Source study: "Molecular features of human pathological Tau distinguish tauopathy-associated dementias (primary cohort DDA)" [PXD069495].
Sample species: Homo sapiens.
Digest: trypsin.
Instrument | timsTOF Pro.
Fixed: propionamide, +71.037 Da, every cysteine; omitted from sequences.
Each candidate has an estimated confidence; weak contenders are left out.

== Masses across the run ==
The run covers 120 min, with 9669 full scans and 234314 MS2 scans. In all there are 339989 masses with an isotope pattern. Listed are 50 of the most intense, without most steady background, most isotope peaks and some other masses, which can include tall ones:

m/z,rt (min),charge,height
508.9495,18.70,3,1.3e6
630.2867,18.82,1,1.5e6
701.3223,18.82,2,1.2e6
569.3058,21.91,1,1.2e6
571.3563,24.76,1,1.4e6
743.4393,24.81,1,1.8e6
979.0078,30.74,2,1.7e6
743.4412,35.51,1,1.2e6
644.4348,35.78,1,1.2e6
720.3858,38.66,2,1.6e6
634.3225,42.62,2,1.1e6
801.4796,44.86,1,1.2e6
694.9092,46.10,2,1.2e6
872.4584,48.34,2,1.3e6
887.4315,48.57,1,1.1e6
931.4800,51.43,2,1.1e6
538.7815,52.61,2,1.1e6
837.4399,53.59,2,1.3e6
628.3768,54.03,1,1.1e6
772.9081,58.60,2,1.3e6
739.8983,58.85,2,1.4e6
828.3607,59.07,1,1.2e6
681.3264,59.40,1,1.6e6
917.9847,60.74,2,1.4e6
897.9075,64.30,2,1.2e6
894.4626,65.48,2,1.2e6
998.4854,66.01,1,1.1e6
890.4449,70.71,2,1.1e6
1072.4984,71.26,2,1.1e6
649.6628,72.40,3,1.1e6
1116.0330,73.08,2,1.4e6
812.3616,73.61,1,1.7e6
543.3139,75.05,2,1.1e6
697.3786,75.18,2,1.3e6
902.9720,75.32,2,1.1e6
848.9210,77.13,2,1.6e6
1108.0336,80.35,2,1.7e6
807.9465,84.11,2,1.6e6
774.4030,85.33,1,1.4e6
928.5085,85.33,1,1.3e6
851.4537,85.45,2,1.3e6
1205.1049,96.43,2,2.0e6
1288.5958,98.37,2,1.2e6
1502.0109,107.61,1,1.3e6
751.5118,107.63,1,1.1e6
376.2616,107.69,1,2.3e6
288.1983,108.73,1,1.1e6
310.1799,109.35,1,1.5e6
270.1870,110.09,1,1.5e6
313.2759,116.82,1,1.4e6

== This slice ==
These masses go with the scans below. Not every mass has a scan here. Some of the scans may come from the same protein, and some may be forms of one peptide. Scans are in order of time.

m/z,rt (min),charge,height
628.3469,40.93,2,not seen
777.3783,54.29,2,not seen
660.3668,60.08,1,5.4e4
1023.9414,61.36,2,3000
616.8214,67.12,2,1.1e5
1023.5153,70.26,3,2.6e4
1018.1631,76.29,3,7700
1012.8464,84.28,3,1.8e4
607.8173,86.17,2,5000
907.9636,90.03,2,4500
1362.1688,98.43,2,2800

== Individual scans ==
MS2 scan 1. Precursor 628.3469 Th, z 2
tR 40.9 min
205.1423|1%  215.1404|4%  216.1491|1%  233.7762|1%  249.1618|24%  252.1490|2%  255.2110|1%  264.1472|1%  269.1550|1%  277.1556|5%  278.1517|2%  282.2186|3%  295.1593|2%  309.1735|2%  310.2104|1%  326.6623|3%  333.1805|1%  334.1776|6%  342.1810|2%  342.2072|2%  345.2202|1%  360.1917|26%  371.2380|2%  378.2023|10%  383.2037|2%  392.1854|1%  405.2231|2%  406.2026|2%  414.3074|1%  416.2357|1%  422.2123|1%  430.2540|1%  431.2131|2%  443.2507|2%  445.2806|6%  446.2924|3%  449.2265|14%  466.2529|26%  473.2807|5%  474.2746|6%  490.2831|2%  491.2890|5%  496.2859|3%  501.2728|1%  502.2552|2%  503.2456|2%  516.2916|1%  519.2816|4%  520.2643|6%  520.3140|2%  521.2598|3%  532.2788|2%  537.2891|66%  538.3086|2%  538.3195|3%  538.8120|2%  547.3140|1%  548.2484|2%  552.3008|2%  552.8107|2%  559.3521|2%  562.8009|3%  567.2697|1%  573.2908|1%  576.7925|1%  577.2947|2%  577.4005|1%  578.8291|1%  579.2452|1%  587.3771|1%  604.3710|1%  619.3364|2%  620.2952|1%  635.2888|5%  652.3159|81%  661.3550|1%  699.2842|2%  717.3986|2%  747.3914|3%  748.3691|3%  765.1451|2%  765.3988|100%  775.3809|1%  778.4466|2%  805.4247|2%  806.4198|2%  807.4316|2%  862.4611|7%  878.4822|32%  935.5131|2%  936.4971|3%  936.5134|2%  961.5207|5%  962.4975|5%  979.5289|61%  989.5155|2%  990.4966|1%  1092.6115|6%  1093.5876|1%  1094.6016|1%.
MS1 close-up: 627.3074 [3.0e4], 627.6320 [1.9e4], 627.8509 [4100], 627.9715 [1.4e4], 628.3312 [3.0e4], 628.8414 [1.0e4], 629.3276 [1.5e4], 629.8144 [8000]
Annotation:
  215.1404 IT internal
  249.1618 a2
  277.1556 b2
  326.6623 y6++
  360.1917 b3-H2O
  378.2023 b3
  383.2037 y7++
  443.2507 TIID internal
  449.2265 y4-NH3
  466.2529 y4
  473.2807 b4-H2O
  491.2890 b4
  520.2643 y5-NH3
  532.2788 b10-H2O++
  537.2891 y5
  604.3710 b5
  619.3364 precursor-H2O++
  635.2888 y6-NH3
  652.3159 y6
  747.3914 y7-H2O
  748.3691 y7-NH3
  765.3988 y7
  878.4822 y8
  961.5207 y9-H2O
  962.4975 y9-NH3
  979.5289 y9
  1092.6115 y10
Proposed peptide: YITIIDAPGHR - 0.99
Protein: Elongation factor 1-alpha 2 (EEF1A2, Q05639)

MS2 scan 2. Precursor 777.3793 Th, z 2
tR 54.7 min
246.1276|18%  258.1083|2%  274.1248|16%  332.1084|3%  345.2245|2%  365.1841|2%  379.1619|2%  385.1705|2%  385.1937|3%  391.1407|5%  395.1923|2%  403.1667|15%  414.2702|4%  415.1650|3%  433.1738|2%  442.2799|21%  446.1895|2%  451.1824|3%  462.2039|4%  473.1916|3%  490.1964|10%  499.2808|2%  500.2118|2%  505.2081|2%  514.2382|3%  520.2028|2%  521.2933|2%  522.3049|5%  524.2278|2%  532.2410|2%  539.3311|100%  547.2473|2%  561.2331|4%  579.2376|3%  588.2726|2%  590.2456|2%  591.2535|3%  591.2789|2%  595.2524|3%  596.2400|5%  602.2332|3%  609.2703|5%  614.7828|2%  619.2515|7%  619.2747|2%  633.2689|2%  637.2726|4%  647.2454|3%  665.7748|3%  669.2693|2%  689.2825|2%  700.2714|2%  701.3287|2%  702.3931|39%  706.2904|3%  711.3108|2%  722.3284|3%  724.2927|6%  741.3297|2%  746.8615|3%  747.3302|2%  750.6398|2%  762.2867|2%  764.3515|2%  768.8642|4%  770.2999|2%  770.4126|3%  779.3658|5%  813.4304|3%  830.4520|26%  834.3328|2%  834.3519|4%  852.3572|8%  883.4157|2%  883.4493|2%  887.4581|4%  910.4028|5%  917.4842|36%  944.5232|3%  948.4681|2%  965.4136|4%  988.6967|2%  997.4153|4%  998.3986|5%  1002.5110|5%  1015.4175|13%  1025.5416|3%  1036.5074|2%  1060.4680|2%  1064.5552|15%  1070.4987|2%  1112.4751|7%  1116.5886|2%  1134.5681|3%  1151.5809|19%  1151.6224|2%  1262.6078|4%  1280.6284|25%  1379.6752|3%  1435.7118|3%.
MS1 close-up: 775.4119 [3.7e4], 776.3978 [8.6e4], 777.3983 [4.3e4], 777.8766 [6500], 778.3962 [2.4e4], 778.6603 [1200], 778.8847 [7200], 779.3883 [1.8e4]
Annotation:
  246.1276 a2
  274.1248 b2
  345.2245 y3
  379.1619 SQY internal
  403.1667 b3
  442.2799 y4
  451.1824 ESFS internal
  462.2039 a4
  490.1964 b4
  522.3049 y5-NH3
  539.3311 y5
  609.2703 a5
  619.2515 b5-H2O
  637.2726 b5
  702.3931 y6
  706.2904 b6-H2O
  724.2927 b6
  768.8642 precursor-NH3++
  813.4304 y7-NH3
  830.4520 y7
  834.3519 b7-H2O
  852.3572 b7
  917.4842 y8
  997.4153 b8-H2O
  998.3986 b8-NH3
  1015.4175 b8
  1064.5552 y9
  1112.4751 b9
  1134.5681 y10-NH3
  1151.5809 y10
  1262.6078 y11-H2O
  1280.6284 y11
Proposed peptide: CVESFSQYPPLGR - 0.99
Protein: Elongation factor 1-alpha 2 (EEF1A2, Q05639)

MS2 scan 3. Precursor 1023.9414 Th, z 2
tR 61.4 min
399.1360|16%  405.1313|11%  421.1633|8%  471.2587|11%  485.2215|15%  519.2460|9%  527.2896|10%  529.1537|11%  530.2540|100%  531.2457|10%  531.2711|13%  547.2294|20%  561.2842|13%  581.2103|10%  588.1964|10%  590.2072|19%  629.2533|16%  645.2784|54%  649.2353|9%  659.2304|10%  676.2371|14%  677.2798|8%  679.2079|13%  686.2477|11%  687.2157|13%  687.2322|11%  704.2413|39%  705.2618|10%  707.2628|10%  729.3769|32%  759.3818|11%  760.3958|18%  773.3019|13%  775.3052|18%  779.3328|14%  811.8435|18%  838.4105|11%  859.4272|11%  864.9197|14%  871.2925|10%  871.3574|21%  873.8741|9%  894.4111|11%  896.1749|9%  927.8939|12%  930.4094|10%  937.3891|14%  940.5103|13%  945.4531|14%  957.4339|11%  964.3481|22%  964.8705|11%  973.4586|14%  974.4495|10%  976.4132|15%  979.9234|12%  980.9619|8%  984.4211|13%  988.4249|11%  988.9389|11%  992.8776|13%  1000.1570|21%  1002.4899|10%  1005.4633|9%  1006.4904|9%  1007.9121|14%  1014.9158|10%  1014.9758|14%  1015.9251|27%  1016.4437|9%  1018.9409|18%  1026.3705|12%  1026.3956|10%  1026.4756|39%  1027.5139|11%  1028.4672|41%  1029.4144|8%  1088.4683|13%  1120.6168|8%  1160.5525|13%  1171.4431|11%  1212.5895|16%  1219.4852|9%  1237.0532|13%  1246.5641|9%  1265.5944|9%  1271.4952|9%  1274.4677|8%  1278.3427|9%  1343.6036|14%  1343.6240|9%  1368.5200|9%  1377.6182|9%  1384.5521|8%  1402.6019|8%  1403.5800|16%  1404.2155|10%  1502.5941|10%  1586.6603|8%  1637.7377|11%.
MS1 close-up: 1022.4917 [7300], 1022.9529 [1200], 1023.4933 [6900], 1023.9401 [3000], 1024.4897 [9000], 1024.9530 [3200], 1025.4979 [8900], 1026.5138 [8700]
Annotation:
  399.1360 b3-NH3
  530.2540 y4
  645.2784 y5
  686.2477 b5-H2O
  687.2157 b5-NH3
  704.2413 b5
  859.4272 y7
  871.2925 b7-NH3
  873.8741 y14++
  973.4586 y8
  1014.9158 precursor-H2O++
  1171.4431 b9-NH3
  1246.5641 y10
  1271.4952 b10-H2O
  1343.6240 y11
  1384.5521 b11-H2O
  1402.6019 b11
Proposed peptide: WNDNCPSWNTIDPEER - 0.90
Protein: Calpain-2 catalytic subunit (CAPN2, P17655)

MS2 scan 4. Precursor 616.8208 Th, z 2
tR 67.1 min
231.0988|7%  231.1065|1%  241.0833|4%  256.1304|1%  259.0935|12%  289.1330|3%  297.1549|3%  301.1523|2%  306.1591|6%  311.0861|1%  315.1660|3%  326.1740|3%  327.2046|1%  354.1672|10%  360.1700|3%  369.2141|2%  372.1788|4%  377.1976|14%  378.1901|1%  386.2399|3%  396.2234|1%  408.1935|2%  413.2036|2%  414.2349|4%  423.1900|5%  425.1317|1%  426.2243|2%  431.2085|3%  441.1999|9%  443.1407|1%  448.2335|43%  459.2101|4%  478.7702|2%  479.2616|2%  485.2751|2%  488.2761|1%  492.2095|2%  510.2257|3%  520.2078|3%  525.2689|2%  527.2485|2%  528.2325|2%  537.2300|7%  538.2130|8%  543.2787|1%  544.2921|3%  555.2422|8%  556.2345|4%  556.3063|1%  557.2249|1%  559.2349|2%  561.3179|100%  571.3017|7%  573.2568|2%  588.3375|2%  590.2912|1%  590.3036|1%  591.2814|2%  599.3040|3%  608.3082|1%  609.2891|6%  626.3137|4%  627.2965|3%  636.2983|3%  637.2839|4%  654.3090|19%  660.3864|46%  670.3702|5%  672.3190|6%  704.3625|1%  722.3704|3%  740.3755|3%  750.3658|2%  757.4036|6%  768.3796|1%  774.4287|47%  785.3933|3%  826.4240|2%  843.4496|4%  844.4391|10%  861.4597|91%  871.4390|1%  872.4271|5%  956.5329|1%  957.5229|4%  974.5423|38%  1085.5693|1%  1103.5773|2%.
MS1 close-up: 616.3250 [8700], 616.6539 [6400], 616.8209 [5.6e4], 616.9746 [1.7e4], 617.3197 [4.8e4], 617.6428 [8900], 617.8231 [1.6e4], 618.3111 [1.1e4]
Annotation:
  231.0988 a2
  241.0833 b2-H2O
  259.0935 b2
  289.1330 y2-NH3
  297.1549 LSN-H2O internal
  301.1523 SNV internal
  306.1591 y2
  315.1660 LSN internal
  327.2046 NVL internal
  354.1672 b3-H2O
  360.1700 y3-NH3
  372.1788 b3
  377.1976 y3
  414.2349 LSNV internal
  431.2085 y4-NH3
  441.1999 b4-H2O
  448.2335 y4
  459.2101 b4
  478.7702 y9-H2O++
  479.2616 y9-NH3++
  544.2921 y5-NH3
  555.2422 b5-H2O
  556.2345 b5-NH3
  561.3179 y5
  573.2568 b5
  608.3082 precursor-NH3++
  654.3090 b6-H2O
  660.3864 y6
  672.3190 b6
  757.4036 y7-NH3
  768.3796 b7-NH3
  774.4287 y7
  785.3933 b7
  843.4496 y8-H2O
  844.4391 y8-NH3
  861.4597 y8
  956.5329 y9-H2O
  957.5229 y9-NH3
  974.5423 y9
  1085.5693 y10-H2O
  1103.5773 y10
Proposed peptide: EELSNVLAAMR - 0.99
Protein: Large ribosomal subunit protein eL36 (RPL36, Q9Y3U8)

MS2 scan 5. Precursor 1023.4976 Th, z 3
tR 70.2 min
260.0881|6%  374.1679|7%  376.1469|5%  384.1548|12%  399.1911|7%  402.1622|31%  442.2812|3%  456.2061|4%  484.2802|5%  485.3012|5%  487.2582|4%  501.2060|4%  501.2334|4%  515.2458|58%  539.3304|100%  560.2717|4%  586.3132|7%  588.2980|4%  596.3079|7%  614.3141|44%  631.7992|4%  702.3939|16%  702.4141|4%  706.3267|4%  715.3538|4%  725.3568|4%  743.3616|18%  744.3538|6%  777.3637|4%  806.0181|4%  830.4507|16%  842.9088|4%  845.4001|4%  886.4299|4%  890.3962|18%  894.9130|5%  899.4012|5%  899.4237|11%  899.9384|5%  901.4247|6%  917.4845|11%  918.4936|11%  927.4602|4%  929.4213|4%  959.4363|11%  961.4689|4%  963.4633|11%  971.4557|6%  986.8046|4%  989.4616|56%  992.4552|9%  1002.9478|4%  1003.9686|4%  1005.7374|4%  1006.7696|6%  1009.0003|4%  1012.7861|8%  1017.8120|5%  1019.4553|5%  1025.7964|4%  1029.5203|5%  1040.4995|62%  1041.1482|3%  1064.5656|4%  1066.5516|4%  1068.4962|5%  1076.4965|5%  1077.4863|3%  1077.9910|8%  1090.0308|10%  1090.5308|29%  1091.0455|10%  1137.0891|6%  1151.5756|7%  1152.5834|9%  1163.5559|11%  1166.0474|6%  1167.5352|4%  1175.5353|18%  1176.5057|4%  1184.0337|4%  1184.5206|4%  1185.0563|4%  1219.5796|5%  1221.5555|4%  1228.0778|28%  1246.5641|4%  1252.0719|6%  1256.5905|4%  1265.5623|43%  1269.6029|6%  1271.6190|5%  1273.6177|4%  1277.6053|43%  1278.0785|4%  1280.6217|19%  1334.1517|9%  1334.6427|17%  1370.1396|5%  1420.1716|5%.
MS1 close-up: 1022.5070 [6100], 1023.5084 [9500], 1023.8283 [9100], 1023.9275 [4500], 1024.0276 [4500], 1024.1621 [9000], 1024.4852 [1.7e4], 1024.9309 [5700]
Compared with scan 2, this peptide measures about 1514.73 Da heavier. Shared peaks include that scan's y4, y5, y6, y7, y8, y9, y10 and y11.
Annotation:
  260.0881 b3
  374.1679 a5
  384.1548 b5-H2O
  402.1622 b5
  442.2812 y4
  515.2458 b6
  539.3304 y5
  596.3079 b7-H2O
  614.3141 b7
  702.3939 y6
  725.3568 b8-H2O
  743.3616 b8
  777.3637 y13++
  830.4507 y7
  845.4001 b16++
  890.3962 b9
  894.9130 b17++
  899.4237 y15++
  917.4845 y8
  918.4936 y8 13C
  959.4363 b18++
  961.4689 a10
  963.4633 y16++
  971.4557 b10-H2O
  989.4616 b10
  1002.9478 b19++
  1017.8120 precursor-NH3+++
  1040.4995 y18++
  1064.5656 y9
  1068.4962 b11-H2O
  1076.4965 b20++
  1090.0308 y19++
  1151.5756 y10
  1152.5834 y10 13C
  1163.5559 y20++
  1175.5353 b22-NH3++
  1184.0337 b22++
  1219.5796 y21-NH3++
  1228.0778 y21++
  1265.5623 b23++
  1271.6190 b13
  1277.6053 y22++
  1280.6217 y11
  1334.1517 y23++
  1334.6427 y23++ 13C
Proposed peptide: SGDAAIVEM[Oxidation]VPGKPM[Oxidation]CVESFSQYPPLGR - 0.99
Protein: Elongation factor 1-alpha 2 (EEF1A2, Q05639)

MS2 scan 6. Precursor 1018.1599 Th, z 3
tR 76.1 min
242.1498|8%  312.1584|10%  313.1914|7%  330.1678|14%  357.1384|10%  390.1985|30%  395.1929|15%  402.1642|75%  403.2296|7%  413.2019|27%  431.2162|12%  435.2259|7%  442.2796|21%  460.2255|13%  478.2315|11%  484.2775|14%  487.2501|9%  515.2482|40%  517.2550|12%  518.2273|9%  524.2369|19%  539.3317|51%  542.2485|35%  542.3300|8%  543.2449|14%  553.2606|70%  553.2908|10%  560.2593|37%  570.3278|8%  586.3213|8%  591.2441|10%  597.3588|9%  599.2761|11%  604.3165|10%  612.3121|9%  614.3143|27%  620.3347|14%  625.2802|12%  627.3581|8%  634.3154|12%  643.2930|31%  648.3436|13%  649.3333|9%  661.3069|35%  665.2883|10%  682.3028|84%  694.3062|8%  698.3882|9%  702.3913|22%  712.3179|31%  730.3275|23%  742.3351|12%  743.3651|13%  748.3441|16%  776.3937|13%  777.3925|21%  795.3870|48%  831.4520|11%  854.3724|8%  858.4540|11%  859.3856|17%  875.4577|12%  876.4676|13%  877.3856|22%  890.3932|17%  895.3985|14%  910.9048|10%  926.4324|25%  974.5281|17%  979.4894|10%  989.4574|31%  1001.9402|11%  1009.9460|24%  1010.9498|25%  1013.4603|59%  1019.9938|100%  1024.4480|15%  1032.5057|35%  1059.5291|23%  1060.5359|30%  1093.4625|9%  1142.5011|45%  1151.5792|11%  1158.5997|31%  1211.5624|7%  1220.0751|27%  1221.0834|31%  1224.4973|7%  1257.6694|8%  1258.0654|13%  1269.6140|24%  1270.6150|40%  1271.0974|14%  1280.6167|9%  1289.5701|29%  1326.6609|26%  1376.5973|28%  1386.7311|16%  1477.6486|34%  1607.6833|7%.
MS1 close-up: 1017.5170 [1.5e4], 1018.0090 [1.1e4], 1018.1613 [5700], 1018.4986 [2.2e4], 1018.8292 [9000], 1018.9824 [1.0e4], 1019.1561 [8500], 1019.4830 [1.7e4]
Against scan 5, the neutral mass is about 16.01 Da lighter. Recurring here: that scan's b8, b9, b10, y4, y5, y6, y10 and y11. Moved by the same mass, divided by the ion's charge: that scan's y18++ to 1032.5057, y21++ to 1220.0751, y22++ to 1269.6140.
Annotation:
  402.1642 b5
  442.2796 y4
  487.2501 a6
  515.2482 b6
  539.3317 y5
  586.3213 a7
  614.3143 b7
  702.3913 y6
  743.3651 b8
  890.3932 b9
  989.4574 b10
  1032.5057 y18++
  1151.5792 y10
  1211.5624 y21-NH3++
  1220.0751 y21++
  1269.6140 y22++
  1280.6167 y11
Proposed peptide: SGDAAIVEM[Oxidation]VPGKPMCVESFSQYPPLGR - 0.90
Protein: Elongation factor 1-alpha 2 (EEF1A2, Q05639)
Apparently also in the isolation window: ESLTETSFESMIEYENK/2 at m/z 1018.96, with b3 330.1678, y3 390.1985, b4 431.2162, y4 553.2606, b5 560.2593, b6 661.3069, y5 682.3028, y6 795.3870, b8 895.3985, y7 926.4324, y8 1013.4603, b9 1024.4480, y9 1142.5011, y10 1289.5701, y11 1376.5973, y12 1477.6486

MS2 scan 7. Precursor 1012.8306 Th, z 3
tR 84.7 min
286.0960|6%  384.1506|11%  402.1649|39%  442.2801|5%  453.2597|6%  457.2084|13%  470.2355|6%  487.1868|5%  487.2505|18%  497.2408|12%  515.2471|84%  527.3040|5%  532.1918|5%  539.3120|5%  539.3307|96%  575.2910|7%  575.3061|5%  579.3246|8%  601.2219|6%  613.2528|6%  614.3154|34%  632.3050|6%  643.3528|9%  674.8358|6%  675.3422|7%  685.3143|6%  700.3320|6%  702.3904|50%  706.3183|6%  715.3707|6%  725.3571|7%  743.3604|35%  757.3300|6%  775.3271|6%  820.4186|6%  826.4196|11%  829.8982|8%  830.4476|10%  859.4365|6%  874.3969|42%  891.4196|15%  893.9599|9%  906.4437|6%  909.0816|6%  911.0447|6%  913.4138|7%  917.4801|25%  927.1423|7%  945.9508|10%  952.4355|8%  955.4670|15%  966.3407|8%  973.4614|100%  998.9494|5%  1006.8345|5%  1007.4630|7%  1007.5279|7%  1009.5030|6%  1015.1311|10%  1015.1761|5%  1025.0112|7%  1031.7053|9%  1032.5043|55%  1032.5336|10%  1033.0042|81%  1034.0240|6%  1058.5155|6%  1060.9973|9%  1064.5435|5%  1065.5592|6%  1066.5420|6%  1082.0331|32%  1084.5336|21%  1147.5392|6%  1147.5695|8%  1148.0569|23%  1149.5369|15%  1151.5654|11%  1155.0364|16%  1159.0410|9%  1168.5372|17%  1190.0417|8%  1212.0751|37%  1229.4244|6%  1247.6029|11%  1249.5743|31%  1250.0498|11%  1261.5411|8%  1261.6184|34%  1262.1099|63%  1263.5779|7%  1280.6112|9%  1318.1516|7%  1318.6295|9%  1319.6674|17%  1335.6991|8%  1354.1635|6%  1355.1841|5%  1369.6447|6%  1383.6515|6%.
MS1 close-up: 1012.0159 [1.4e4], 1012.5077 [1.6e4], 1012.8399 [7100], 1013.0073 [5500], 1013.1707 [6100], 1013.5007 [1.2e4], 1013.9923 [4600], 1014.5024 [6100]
Compared with scan 6, this peptide measures about 15.99 Da lighter. Recurring here: that scan's b7, b8, y4, y5, y6, y10, y11 and y18++. Shifted by that mass, divided by the ion's charge: that scan's b9 to 874.3969, b10 to 973.4614, y21++ to 1212.0751, y22++ to 1261.6184.
Annotation:
  384.1506 b5-H2O
  402.1649 b5
  442.2801 y4
  457.2084 EMVP internal
  487.2505 a6
  497.2408 b6-H2O
  515.2471 b6
  539.3307 y5
  614.3154 b7
  632.3050 y11-NH3++
  685.3143 PGKPMC internal
  702.3904 y6
  725.3571 b8-H2O
  743.3604 b8
  830.4476 y7
  874.3969 b9
  891.4196 y15++
  917.4801 y8
  955.4670 y16++
  973.4614 b10
  1006.8345 precursor-H2O+++
  1032.5043 y18++
  1033.0042 y18++ 13C
  1064.5435 y9
  1082.0331 y19++
  1147.5695 y20++
  1151.5654 y10
  1159.0410 b22-H2O++
  1212.0751 y21++
  1249.5743 b23++
  1261.6184 y22++
  1262.1099 y22++ 13C
  1263.5779 y11-NH3
  1280.6112 y11
  1318.1516 y23++
Proposed peptide: SGDAAIVEMVPGKPMCVESFSQYPPLGR - 0.99
Protein: Elongation factor 1-alpha 2 (EEF1A2, Q05639)

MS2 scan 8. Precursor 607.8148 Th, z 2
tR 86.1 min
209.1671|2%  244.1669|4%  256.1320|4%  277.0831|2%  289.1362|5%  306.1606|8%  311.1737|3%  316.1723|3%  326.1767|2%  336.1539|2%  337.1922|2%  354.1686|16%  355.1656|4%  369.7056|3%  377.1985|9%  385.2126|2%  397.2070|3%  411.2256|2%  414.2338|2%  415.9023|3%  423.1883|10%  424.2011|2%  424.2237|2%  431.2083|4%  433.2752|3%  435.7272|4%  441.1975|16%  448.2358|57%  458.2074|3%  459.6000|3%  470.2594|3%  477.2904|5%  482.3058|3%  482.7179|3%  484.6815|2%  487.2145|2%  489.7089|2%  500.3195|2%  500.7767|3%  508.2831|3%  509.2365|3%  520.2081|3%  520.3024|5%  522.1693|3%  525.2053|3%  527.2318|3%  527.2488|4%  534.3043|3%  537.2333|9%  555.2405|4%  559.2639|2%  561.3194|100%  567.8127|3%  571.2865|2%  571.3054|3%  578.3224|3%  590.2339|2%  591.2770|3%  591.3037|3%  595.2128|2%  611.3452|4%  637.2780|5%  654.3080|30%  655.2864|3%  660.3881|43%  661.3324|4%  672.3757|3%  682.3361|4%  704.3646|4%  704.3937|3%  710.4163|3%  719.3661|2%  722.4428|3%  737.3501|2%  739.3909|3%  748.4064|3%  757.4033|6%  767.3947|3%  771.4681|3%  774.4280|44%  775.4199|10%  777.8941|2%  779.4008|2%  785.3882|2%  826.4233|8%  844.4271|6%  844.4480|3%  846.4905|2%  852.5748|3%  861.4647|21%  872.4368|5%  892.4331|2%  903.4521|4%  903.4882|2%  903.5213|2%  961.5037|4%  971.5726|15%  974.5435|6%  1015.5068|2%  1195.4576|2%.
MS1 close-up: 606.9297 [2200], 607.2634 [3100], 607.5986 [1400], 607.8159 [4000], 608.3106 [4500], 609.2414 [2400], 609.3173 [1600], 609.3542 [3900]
Relative to scan 4, the neutral mass is about 18.01 Da lighter. Recurring here: scan 4's y2, y3, y4, y5, y6, y7, y8 and y9. Shifted by that mass: scan 4's b3 to 354.1686, b4 to 441.1975, b5 to 555.2405, b6 to 654.3080, b7 to 767.3947.
Annotation:
  289.1362 y2-NH3
  306.1606 y2
  326.1767 a3
  336.1539 b3-H2O
  354.1686 b3
  377.1985 y3
  414.2338 LSNV internal
  423.1883 b4-H2O
  431.2083 y4-NH3
  441.1975 b4
  448.2358 y4
  527.2488 a5
  537.2333 b5-H2O
  555.2405 b5
  561.3194 y5
  637.2780 b6-NH3
  654.3080 b6
  660.3881 y6
  757.4033 y7-NH3
  767.3947 b7
  774.4280 y7
  844.4271 y8-NH3
  861.4647 y8
  892.4331 b9-NH3
  974.5435 y9
Proposed peptide: [Glu->pyro-Glu]-EELSNVLAAMR - 0.75
Protein: Large ribosomal subunit protein eL36 (RPL36, Q9Y3U8), if the peptide is right

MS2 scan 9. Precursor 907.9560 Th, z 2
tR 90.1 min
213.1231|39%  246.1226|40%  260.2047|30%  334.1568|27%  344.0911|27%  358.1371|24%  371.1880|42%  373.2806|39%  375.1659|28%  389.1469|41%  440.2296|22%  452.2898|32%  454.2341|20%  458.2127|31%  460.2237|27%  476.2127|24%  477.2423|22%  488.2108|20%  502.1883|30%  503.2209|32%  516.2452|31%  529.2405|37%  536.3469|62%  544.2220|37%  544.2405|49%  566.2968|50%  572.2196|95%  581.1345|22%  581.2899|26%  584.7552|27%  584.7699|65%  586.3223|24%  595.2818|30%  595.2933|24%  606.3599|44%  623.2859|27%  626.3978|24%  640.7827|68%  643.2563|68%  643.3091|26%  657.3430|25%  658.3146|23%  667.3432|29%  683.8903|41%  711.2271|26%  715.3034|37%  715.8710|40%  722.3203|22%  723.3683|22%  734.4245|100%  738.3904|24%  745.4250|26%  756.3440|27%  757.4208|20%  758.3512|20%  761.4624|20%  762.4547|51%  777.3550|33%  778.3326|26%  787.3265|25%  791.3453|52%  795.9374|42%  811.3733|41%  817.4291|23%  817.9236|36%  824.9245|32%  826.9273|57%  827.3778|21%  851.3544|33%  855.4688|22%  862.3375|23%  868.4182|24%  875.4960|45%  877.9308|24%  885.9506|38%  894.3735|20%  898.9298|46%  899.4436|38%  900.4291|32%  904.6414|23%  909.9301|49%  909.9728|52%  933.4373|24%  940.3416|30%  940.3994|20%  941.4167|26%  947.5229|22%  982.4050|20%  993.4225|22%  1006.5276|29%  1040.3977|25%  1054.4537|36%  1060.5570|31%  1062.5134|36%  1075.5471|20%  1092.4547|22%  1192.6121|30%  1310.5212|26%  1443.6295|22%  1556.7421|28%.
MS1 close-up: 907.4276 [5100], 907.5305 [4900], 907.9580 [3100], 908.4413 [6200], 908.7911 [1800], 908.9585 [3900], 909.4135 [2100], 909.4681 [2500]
Annotation:
  358.1371 b3-NH3
  373.2806 y3
  375.1659 b3
  476.2127 b4
  536.3469 y4
  623.2859 b5
  761.4624 y6
  791.3453 b6-H2O
  817.4291 y13-H2O++
  817.9236 y13-H2O++ 13C
  875.4960 y7
  898.9298 precursor-H2O++
  899.4436 precursor-NH3++
  940.3994 b7
  1006.5276 y8
  1054.4537 b8
  1192.6121 y9
Proposed peptide: YPNTFWMNPQYLIK - 0.99
Protein: Calpain-2 catalytic subunit (CAPN2, P17655)

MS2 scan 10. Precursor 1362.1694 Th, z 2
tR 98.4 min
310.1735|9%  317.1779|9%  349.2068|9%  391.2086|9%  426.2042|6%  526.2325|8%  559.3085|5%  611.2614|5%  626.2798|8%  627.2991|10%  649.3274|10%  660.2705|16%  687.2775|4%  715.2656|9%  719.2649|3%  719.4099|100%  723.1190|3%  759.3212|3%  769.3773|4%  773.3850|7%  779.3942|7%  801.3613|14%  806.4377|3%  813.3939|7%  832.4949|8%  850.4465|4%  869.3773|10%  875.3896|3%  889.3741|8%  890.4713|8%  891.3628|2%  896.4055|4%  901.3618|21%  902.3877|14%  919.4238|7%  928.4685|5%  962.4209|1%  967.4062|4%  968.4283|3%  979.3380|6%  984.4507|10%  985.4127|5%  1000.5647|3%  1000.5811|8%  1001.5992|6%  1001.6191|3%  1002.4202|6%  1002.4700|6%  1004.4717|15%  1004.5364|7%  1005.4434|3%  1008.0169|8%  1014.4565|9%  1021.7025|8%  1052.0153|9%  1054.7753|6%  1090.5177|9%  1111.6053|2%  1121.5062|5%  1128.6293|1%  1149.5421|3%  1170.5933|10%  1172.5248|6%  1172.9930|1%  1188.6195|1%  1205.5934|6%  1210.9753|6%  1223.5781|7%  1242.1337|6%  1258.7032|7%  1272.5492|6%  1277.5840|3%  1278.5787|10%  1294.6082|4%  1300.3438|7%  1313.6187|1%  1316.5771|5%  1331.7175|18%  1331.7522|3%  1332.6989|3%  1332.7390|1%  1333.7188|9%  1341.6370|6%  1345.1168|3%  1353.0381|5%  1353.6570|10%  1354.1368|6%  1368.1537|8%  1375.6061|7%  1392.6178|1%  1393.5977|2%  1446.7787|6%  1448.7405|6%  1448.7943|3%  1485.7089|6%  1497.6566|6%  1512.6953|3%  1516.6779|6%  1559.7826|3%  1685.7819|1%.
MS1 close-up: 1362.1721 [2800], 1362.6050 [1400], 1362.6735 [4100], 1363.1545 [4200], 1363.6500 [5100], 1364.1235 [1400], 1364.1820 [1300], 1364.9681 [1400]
Annotation:
  660.2705 b5
  719.4099 y7
  779.3942 y15-NH3++
  832.4949 y8
  889.3741 b8
  984.4507 b9-H2O
  985.4127 b9-NH3
  1000.5811 y10
  1002.4700 b9
  1149.5421 b10
  1277.5840 b11
  1331.7522 y13
  1353.6570 precursor-NH3++
  1375.6061 b12-NH3
  1392.6178 b12
  1446.7787 y14
Proposed peptide: NECLEAGTLFQDPSFPAIPSALGFK - 0.90
Protein: Calpain-2 catalytic subunit (CAPN2, P17655)

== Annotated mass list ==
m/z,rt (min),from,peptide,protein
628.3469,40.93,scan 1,YITIIDAPGHR,EEF1A2
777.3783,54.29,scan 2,CVESFSQYPPLGR,EEF1A2
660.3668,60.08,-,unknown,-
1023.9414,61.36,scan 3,WNDNCPSWNTIDPEER,CAPN2
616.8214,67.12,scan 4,EELSNVLAAMR,RPL36
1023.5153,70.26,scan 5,SGDAAIVEM[Oxidation]VPGKPM[Oxidation]CVESFSQYPPLGR,EEF1A2
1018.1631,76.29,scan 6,SGDAAIVEM[Oxidation]VPGKPMCVESFSQYPPLGR,EEF1A2
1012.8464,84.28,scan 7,SGDAAIVEMVPGKPMCVESFSQYPPLGR,EEF1A2
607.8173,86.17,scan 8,[Glu->pyro-Glu]-EELSNVLAAMR (uncertain),"RPL36, if the peptide is right"
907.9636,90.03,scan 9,YPNTFWMNPQYLIK,CAPN2
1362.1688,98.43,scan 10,NECLEAGTLFQDPSFPAIPSALGFK,CAPN2

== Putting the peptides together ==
- Scans 1, 2, 5, 6 and 7: 3 peptides of Elongation factor 1-alpha 2 (EEF1A2, Q05639). These scans cover residues 86-96 and 396-423 of its 463 residues.
- Scans 3, 9 and 10: 3 peptides of Calpain-2 catalytic subunit (CAPN2, P17655). These scans cover residues 37-61, 297-312 and 377-390 of its 700 residues.